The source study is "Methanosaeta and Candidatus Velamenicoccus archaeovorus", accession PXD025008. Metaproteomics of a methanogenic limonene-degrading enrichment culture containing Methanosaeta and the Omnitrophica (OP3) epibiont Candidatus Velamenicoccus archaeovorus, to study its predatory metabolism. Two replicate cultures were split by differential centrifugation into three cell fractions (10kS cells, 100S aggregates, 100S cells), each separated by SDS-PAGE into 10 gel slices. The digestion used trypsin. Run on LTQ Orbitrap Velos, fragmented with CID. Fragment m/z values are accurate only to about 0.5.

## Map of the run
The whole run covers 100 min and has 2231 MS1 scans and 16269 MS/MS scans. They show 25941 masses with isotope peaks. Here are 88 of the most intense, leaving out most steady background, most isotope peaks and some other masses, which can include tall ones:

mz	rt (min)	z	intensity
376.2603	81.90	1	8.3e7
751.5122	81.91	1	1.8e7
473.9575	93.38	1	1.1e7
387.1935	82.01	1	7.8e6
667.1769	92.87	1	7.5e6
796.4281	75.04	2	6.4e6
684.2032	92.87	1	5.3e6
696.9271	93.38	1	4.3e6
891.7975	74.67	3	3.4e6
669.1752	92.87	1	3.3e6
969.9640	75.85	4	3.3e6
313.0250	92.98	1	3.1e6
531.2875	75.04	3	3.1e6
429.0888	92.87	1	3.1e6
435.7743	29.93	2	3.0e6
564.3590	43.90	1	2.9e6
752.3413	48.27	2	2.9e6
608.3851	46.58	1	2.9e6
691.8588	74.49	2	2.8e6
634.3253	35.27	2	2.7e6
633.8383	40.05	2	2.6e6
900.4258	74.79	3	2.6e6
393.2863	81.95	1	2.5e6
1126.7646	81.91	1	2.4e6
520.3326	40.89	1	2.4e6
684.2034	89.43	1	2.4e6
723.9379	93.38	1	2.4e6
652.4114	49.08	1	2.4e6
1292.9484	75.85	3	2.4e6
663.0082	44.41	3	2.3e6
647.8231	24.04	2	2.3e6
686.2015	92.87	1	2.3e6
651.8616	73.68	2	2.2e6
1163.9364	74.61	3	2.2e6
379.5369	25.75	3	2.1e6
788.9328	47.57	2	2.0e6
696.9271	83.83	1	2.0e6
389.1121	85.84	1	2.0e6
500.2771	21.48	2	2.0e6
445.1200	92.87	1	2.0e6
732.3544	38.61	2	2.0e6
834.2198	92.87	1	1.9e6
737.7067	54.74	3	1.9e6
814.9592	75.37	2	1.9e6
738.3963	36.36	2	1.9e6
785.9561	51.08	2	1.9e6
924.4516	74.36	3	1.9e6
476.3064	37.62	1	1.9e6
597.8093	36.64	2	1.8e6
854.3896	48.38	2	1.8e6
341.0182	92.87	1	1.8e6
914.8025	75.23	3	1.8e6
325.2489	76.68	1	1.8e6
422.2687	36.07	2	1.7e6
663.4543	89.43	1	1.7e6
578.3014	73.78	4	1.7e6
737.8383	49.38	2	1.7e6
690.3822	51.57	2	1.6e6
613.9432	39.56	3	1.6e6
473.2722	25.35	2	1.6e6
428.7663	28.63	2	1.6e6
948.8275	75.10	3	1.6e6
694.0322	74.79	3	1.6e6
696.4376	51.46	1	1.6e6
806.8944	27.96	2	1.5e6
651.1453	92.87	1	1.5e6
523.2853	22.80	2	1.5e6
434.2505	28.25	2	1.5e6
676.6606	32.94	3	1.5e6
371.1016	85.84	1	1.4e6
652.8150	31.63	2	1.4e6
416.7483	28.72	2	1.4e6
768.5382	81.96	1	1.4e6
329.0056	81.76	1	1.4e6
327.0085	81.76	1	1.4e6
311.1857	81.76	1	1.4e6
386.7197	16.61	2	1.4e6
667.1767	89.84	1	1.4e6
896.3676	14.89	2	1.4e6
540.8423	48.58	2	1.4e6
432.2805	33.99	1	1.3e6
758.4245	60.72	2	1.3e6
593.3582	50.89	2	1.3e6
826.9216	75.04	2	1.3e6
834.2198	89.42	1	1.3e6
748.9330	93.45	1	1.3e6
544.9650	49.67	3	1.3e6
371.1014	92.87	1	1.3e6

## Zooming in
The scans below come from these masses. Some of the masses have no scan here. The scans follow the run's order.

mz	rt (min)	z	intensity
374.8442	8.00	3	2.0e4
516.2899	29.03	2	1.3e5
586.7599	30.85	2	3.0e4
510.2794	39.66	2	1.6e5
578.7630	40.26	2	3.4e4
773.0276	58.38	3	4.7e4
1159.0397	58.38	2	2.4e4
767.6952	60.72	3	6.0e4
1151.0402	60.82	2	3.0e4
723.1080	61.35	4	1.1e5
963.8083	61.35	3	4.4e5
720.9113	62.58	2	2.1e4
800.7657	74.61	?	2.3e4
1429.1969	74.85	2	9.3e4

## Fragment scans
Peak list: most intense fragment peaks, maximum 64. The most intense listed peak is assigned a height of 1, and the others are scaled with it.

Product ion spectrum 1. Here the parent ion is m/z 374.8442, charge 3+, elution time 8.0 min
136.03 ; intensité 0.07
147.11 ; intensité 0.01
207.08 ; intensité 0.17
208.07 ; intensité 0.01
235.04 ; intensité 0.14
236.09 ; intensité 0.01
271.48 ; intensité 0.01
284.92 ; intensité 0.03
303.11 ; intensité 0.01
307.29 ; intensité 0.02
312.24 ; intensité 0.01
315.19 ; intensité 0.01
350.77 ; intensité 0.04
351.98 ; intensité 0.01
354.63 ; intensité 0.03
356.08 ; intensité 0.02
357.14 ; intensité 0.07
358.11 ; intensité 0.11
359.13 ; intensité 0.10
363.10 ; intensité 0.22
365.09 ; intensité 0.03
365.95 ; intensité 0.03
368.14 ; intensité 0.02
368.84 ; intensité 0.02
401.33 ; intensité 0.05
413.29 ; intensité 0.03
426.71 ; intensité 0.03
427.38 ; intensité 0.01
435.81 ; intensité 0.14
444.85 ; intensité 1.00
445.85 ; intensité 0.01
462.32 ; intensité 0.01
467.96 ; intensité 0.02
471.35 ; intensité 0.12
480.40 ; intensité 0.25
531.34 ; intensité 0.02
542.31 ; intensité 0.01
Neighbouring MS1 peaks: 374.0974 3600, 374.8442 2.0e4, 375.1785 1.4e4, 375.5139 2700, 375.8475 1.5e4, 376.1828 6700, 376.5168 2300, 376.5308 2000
Putative IDs:
1. YASTSAETHR (secure, 99%)
Marked peaks:
413.29 y3
350.77 y6++
401.33 y7++
444.85 y8++
480.40 y9++
235.04 b2
435.81 y8-H2O++
471.35 y9-H2O++
207.08 a2 or y3++

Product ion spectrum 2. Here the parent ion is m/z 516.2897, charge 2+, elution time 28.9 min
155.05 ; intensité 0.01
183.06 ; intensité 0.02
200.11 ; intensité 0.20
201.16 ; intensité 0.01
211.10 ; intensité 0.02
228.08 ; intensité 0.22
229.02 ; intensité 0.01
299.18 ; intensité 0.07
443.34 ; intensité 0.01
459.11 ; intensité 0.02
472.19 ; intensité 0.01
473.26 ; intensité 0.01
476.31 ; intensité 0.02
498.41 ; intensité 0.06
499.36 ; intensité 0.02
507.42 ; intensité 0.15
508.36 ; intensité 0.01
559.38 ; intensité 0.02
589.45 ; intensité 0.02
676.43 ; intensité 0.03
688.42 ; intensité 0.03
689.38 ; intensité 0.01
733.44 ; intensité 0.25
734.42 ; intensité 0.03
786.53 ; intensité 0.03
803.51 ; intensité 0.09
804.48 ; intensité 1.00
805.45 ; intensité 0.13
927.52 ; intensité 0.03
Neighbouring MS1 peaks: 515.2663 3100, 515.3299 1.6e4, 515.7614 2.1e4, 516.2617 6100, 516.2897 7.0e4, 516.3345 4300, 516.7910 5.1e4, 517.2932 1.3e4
Putative IDs:
1. NIAGSIETVK (secure, 99%)
Marked peaks:
476.31 y4
676.43 y6
733.44 y7
804.48 y8
228.08 b2
299.18 b3
211.10 b2-NH3
200.11 a2
507.42 prec-H2O++
734.42 y7 13C
805.45 y8 13C

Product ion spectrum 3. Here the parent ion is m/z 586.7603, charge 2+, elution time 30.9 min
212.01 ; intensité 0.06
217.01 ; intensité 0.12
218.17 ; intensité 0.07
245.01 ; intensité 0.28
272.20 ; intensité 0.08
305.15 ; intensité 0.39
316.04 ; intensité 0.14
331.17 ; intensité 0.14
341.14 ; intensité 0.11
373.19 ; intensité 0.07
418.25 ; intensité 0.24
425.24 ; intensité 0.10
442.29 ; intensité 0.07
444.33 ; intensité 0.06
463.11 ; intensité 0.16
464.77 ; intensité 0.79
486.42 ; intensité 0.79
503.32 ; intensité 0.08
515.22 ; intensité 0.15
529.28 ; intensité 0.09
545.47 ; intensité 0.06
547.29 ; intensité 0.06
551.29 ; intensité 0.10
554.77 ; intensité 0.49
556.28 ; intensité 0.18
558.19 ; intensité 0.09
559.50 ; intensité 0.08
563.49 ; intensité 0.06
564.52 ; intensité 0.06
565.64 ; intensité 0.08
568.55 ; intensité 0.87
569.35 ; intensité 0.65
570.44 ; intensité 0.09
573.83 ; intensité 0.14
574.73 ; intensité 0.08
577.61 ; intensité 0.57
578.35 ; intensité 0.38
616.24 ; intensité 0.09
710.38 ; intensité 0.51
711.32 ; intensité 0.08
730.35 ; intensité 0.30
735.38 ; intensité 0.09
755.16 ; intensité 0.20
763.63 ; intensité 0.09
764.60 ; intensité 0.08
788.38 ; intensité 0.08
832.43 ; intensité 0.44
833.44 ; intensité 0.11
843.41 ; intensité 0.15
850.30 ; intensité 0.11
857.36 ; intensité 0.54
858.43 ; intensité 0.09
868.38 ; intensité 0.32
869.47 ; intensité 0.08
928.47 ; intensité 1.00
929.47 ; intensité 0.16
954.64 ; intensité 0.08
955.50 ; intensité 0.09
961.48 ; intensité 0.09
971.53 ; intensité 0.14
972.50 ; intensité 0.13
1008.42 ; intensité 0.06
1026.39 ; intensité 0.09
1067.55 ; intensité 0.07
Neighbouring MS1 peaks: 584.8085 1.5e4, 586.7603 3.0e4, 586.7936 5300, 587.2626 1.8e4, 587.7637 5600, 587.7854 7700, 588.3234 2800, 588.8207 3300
Putative IDs:
1. DEAM[Oxidation]EYLSAK (secure, 99%)
Marked peaks:
305.15 y3
418.25 y4
710.38 y6
857.36 y7
928.47 y8
464.77 y8++
529.28 y9++
245.01 b2
316.04 b3
463.11 b4
755.16 b6
868.38 b7
1026.39 b9
850.30 b7-H2O
1008.42 b9-H2O
217.01 a2
577.61 prec-H2O++
711.32 y6 13C
858.43 y7 13C
869.47 b7 13C
929.47 y8 13C

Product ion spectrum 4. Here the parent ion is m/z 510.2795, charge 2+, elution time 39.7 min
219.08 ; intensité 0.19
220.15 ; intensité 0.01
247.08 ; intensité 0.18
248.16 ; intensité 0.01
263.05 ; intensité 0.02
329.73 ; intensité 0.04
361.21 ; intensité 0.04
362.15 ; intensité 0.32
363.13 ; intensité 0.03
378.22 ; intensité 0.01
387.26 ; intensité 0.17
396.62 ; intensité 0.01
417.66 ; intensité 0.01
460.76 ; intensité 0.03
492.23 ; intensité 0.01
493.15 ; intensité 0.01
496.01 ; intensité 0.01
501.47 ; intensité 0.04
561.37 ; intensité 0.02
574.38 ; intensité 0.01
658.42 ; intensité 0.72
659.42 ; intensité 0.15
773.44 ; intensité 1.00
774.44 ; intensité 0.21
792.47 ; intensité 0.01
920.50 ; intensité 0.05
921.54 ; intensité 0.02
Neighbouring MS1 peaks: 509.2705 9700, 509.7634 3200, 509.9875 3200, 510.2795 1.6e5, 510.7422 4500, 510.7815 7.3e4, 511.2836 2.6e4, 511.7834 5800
Putative IDs:
1. VFDPSLSVR (secure, 99%)
Marked peaks:
361.21 y3
561.37 y5
658.42 y6
329.73 y6++
773.44 y7
387.26 y7++
920.50 y8
460.76 y8++
247.08 b2
362.15 b3
219.08 a2
501.47 prec-H2O++
363.13 b3 13C
774.44 y7 13C
921.54 y8 13C

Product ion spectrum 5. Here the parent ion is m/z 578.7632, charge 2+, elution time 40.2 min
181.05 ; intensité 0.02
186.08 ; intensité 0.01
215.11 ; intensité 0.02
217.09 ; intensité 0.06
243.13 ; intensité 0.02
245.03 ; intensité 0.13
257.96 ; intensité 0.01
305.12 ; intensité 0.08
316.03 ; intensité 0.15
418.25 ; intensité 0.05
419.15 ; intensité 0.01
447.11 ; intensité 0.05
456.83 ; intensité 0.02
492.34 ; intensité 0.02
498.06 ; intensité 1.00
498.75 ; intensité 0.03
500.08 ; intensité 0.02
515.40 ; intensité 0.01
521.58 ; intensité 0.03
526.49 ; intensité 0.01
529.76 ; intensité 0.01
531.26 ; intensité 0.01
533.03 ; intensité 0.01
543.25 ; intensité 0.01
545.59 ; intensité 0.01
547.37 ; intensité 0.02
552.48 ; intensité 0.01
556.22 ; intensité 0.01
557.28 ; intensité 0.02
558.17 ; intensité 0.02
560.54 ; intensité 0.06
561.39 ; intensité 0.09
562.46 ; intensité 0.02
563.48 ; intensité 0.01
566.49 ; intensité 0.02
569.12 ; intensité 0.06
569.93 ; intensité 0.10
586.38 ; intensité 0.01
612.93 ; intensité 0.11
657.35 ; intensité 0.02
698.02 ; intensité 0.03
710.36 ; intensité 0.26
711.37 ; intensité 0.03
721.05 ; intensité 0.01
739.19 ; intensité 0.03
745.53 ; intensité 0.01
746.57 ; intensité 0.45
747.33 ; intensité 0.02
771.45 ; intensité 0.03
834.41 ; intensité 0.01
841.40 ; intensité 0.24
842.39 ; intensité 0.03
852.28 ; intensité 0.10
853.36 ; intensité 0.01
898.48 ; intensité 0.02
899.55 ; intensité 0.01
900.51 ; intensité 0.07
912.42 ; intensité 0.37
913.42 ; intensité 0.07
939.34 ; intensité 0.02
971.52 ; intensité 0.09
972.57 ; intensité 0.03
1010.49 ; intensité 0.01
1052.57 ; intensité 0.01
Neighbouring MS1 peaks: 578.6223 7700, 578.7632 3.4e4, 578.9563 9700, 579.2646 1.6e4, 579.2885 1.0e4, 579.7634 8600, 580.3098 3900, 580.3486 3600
Compared with scan 3, this peptide measures about 15.99 Da lighter. The peaks in common include scan 3's b2, b3, y3, y4 and y6. Moved by the same mass: that scan's b4 to 447.11, b6 to 739.19, b7 to 852.28, y7 to 841.40, y8 to 912.42.
Putative IDs:
1. DEAMEYLSAK (secure, 99%)
Marked peaks:
305.12 y3
418.25 y4
710.36 y6
841.40 y7
912.42 y8
456.83 y8++
245.03 b2
316.03 b3
447.11 b4
739.19 b6
852.28 b7
558.17 b5-H2O
217.09 a2
569.93 prec-H2O++
711.37 y6 13C
842.39 y7 13C
853.36 b7 13C
913.42 y8 13C

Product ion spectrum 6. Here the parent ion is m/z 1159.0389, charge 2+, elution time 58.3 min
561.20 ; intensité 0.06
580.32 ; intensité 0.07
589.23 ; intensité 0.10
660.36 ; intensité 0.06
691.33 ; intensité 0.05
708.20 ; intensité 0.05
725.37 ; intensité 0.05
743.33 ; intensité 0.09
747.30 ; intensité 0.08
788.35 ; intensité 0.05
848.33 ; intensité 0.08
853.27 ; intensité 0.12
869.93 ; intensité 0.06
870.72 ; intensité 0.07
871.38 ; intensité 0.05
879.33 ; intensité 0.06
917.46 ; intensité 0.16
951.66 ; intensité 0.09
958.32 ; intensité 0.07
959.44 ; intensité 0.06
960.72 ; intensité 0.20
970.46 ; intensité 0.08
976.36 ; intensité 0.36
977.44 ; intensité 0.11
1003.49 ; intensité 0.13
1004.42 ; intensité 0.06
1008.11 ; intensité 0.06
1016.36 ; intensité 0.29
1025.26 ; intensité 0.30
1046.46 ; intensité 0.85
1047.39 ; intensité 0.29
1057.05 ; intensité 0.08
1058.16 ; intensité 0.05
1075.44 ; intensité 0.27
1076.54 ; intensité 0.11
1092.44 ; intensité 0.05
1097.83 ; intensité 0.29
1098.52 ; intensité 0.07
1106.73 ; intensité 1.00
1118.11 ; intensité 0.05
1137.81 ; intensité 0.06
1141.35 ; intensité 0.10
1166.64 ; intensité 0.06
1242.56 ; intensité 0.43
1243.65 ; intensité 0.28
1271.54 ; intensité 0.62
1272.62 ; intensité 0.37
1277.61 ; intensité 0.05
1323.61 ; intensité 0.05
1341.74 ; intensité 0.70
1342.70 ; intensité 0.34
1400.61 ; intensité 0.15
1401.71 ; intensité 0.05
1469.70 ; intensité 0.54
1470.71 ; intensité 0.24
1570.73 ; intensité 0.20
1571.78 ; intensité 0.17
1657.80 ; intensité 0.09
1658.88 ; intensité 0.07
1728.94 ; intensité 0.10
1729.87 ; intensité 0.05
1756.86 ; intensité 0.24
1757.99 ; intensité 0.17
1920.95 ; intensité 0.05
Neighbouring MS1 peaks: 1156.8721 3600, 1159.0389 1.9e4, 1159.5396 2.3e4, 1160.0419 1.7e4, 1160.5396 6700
Putative IDs:
1. M[Oxidation]VENVAKEEPVVQTWYEYS (secure, 99%)
Marked peaks:
747.30 y5
848.33 y6
976.36 y7
1075.44 y8
1271.54 y10
1400.61 y11
1657.80 y13
589.23 b5
660.36 b6
788.35 b7
917.46 b8
1046.46 b9
1242.56 b11
1341.74 b12
1469.70 b13
1570.73 b14
1756.86 b15
960.72 b16++
1025.26 b17++
1106.73 b18++
958.32 y7-H2O
1323.61 b12-H2O
977.44 y7 13C
1047.39 b9 13C
1076.54 y8 13C
1243.65 b11 13C
1272.62 y10 13C
1342.70 b12 13C
1401.71 y11 13C
1470.71 b13 13C
1571.78 b14 13C
1658.88 y13 13C
1757.99 b15 13C

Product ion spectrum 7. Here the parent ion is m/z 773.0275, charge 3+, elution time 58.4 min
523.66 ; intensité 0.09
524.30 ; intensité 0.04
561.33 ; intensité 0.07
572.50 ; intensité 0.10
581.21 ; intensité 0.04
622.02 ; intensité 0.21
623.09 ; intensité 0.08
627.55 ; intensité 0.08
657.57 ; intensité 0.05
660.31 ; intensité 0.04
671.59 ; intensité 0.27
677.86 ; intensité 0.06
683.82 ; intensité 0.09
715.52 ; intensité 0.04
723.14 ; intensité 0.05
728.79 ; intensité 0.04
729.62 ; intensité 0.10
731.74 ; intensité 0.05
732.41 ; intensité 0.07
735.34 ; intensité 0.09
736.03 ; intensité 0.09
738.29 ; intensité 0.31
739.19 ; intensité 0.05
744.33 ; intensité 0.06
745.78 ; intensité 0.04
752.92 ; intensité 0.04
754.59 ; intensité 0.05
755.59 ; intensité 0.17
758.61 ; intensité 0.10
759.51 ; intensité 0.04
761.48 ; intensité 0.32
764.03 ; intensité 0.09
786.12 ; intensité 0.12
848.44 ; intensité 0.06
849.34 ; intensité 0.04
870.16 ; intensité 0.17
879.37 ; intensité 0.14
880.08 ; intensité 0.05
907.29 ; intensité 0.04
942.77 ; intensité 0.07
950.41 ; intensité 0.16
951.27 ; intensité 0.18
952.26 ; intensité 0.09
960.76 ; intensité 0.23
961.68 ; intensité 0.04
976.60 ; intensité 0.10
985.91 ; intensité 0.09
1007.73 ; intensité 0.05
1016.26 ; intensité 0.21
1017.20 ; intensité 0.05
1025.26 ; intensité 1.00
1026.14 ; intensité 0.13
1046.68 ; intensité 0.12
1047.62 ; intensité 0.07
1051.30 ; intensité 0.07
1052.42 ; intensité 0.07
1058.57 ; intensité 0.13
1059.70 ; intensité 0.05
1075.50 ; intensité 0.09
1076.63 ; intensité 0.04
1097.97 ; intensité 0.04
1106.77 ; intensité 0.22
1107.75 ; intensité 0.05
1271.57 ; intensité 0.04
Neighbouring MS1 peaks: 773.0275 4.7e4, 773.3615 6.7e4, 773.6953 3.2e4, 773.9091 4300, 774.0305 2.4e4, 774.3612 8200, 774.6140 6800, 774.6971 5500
Same neutral mass as scan 6, at another charge and at about the same time. The peaks in common include scan 6's b6, b16++, b17++, b18++, y6, y7, y8 and y10.
Putative IDs:
1. M[Oxidation]VENVAKEEPVVQTWYEYS (secure, 99%)
Marked peaks:
848.44 y6
976.60 y7
1075.50 y8
1271.57 y10
660.31 b6
523.66 b9++
572.50 b10++
622.02 b11++
671.59 b12++
735.34 b13++
786.12 b14++
879.37 b15++
960.76 b16++
1025.26 b17++
1106.77 b18++
870.16 b15-H2O++
1016.26 b17-H2O++
849.34 y6 13C
1076.63 y8 13C

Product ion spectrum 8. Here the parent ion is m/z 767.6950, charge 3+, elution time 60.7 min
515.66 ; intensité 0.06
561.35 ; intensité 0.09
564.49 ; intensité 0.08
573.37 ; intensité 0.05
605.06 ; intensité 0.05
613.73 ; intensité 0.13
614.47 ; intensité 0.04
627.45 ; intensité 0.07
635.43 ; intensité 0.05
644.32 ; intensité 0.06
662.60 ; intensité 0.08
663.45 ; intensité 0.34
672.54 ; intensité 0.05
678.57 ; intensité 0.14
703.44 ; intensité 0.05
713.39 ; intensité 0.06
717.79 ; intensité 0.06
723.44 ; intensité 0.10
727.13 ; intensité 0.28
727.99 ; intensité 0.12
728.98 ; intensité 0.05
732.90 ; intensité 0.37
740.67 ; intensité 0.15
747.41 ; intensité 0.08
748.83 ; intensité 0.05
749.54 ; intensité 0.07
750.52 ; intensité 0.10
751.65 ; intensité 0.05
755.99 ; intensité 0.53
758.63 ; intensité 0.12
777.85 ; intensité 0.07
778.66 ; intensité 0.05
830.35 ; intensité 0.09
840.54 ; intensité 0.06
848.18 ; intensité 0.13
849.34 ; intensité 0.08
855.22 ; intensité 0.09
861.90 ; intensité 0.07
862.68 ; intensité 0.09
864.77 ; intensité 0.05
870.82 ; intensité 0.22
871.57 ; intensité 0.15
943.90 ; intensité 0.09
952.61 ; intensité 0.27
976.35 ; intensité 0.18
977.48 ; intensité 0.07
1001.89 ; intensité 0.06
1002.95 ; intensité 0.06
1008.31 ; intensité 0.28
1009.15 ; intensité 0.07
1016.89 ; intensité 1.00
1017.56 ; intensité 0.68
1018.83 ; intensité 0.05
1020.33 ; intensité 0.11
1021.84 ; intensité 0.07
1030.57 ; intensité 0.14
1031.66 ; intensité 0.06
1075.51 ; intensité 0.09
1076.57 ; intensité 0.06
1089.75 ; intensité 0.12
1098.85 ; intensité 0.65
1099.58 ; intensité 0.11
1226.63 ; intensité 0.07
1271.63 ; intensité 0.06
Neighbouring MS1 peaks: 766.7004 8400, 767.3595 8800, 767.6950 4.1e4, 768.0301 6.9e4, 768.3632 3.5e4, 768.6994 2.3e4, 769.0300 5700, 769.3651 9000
Relative to scan 7, this peptide measures about 16.00 Da lighter. Shared peaks include scan 7's y6, y7, y8 and y10. Moved by the same mass, divided by the ion's charge: scan 7's b6 to 644.32, b9++ to 515.66, b10++ to 564.49, b11++ to 613.73, b12++ to 663.45.
Putative IDs:
1. MVENVAKEEPVVQTWYEYS (secure, 99%)
Marked peaks:
561.35 y4
747.41 y5
848.18 y6
976.35 y7
1075.51 y8
1271.63 y10
864.77 y14++
573.37 b5
644.32 b6
1030.57 b9
515.66 b9++
564.49 b10++
1226.63 b11
613.73 b11++
663.45 b12++
777.85 b14++
870.82 b15++
952.61 b16++
1016.89 b17++
1098.85 b18++
830.35 y6-H2O
1089.75 b18-H2O++
849.34 y6 13C
977.48 y7 13C
1031.66 b9 13C
1076.57 y8 13C

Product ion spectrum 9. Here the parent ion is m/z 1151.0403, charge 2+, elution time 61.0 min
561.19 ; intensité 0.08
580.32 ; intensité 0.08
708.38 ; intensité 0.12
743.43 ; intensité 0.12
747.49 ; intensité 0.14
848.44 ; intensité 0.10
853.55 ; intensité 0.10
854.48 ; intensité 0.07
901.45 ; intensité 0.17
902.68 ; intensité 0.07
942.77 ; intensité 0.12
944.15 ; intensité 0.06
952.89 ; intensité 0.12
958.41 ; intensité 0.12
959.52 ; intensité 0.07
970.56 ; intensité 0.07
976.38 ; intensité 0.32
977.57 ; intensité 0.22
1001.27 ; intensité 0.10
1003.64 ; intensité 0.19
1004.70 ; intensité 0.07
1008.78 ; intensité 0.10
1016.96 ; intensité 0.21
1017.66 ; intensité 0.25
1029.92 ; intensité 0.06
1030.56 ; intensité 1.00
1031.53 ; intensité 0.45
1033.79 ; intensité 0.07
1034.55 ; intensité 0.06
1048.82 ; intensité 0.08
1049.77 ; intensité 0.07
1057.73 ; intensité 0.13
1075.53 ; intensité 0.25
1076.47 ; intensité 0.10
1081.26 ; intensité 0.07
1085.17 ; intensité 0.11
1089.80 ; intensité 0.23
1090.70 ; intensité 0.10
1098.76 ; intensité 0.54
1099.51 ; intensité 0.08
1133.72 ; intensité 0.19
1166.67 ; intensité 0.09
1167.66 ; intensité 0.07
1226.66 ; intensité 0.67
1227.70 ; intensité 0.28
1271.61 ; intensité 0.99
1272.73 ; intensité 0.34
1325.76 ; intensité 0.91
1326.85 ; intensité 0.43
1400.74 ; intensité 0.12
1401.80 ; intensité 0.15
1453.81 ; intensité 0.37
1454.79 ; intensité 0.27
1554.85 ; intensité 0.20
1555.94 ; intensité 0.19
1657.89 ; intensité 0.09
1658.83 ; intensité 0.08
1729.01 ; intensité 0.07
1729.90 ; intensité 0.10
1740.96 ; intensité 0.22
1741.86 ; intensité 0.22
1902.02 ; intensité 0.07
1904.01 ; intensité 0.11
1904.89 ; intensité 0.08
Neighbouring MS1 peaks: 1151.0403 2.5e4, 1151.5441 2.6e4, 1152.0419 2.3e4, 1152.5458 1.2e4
The same neutral mass as scan 8, in a different charge state and at about the same time. Shared peaks include scan 8's b11, b18++, y4, y5, y6, y7, y8 and y10.
Putative IDs:
1. MVENVAKEEPVVQTWYEYS (secure, 99%)
Marked peaks:
561.19 y4
747.49 y5
848.44 y6
976.38 y7
1075.53 y8
1271.61 y10
1400.74 y11
1657.89 y13
1729.01 y14
901.45 b8
1030.56 b9
1226.66 b11
1325.76 b12
1453.81 b13
1554.85 b14
1740.96 b15
1904.01 b16
1098.76 b18++
958.41 y7-H2O
977.57 y7 13C
1031.53 b9 13C
1076.47 y8 13C
1227.70 b11 13C
1272.73 y10 13C
1326.85 b12 13C
1454.79 b13 13C
1555.94 b14 13C
1658.83 y13 13C
1741.86 b15 13C
1904.89 b16 13C

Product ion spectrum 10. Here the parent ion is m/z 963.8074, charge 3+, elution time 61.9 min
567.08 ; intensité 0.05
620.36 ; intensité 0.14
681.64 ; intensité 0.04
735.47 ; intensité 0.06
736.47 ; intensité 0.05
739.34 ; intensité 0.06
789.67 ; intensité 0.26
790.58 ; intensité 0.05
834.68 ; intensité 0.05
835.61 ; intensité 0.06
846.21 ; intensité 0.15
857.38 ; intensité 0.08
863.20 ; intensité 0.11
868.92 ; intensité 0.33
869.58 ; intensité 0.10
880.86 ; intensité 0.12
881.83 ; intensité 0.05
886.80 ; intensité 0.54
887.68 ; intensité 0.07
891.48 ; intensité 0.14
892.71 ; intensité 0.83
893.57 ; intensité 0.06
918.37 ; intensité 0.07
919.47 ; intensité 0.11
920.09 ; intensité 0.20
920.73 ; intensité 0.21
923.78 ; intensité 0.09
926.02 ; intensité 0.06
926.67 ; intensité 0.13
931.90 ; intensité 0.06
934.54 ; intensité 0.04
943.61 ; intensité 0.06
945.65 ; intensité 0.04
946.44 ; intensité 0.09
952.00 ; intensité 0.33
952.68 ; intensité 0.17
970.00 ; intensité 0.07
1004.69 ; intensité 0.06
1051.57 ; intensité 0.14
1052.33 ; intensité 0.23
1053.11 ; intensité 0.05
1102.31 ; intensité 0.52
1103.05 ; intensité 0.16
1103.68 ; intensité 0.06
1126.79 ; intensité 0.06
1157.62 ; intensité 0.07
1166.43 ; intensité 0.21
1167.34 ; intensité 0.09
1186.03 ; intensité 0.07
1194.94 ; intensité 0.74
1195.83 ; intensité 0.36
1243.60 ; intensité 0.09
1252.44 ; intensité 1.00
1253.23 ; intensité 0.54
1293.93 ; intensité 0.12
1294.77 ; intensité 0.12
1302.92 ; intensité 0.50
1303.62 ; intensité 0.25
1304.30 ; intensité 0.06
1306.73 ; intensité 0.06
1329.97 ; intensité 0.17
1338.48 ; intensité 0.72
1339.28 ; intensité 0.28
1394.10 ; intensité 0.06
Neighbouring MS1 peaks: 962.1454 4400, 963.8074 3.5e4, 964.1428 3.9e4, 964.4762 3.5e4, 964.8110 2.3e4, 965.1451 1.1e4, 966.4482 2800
Putative IDs:
1. LTATDGQTYTFITDNDKIGVDLGTSSR (secure, 99%)
Marked peaks:
620.36 y6
735.47 y7
891.48 y9
1004.69 y10
567.08 y11++
681.64 y13++
789.67 y15++
846.21 y16++
919.47 y17++
970.00 y18++
1051.57 y19++
1102.31 y20++
1166.43 y21++
1194.94 y22++
1252.44 y23++
1302.92 y24++
868.92 y24+++
1338.48 y25++
892.71 y25+++
943.61 b17++

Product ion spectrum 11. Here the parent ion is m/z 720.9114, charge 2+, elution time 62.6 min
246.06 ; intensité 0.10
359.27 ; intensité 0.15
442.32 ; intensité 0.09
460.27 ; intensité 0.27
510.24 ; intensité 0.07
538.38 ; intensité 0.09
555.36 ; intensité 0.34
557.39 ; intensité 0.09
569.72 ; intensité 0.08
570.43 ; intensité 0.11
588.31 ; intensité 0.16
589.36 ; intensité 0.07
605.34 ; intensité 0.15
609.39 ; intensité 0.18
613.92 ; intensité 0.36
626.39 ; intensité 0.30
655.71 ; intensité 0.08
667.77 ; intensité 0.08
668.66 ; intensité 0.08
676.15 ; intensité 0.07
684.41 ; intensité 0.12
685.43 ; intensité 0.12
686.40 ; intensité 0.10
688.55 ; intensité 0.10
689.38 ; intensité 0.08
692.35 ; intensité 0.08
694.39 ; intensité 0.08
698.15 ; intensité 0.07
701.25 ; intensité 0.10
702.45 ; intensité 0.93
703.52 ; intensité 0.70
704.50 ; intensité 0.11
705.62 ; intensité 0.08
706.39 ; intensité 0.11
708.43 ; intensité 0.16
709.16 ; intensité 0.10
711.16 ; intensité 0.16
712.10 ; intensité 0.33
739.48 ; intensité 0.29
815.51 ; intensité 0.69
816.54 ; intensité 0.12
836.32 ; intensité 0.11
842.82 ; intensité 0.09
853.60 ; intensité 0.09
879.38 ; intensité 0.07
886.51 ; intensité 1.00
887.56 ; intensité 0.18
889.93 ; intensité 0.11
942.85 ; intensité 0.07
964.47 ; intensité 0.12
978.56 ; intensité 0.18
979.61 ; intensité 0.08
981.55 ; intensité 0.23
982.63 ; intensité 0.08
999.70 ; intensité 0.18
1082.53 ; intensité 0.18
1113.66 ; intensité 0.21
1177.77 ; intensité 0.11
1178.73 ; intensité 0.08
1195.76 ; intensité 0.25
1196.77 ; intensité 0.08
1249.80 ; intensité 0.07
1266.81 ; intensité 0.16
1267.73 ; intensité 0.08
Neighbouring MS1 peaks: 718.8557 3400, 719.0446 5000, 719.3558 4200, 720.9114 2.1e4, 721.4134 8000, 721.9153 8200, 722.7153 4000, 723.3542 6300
Putative IDs:
1. DVINLALNQTLAR (secure, 99%)
Marked peaks:
246.06 y2
359.27 y3
460.27 y4
588.31 y5
702.45 y6
815.51 y7
886.51 y8
999.70 y9
1113.66 y10
557.39 y10++
613.92 y11++
555.36 b5
626.39 b6
739.48 b7
853.60 b8
981.55 b9
1082.53 b10
1195.76 b11
1266.81 b12
570.43 y5-H2O
684.41 y6-H2O
538.38 b5-NH3
609.39 b6-NH3
964.47 b9-NH3
1177.77 b11-H2O
1249.80 b12-NH3
442.32 b4 or y4-H2O
712.10 prec-H2O++
589.36 y5 13C
816.54 y7 13C
887.56 y8 13C
1196.77 b11 13C
1267.73 b12 13C

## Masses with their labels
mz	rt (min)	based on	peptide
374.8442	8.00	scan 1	YASTSAETHR
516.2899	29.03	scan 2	NIAGSIETVK
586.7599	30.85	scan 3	DEAM[Oxidation]EYLSAK
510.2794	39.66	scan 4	VFDPSLSVR
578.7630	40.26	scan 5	DEAMEYLSAK
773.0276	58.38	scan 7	M[Oxidation]VENVAKEEPVVQTWYEYS
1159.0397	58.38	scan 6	M[Oxidation]VENVAKEEPVVQTWYEYS
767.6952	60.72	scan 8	MVENVAKEEPVVQTWYEYS
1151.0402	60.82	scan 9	MVENVAKEEPVVQTWYEYS
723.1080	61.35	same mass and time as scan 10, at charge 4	LTATDGQTYTFITDNDKIGVDLGTSSR
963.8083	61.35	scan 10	LTATDGQTYTFITDNDKIGVDLGTSSR
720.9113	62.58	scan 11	DVINLALNQTLAR
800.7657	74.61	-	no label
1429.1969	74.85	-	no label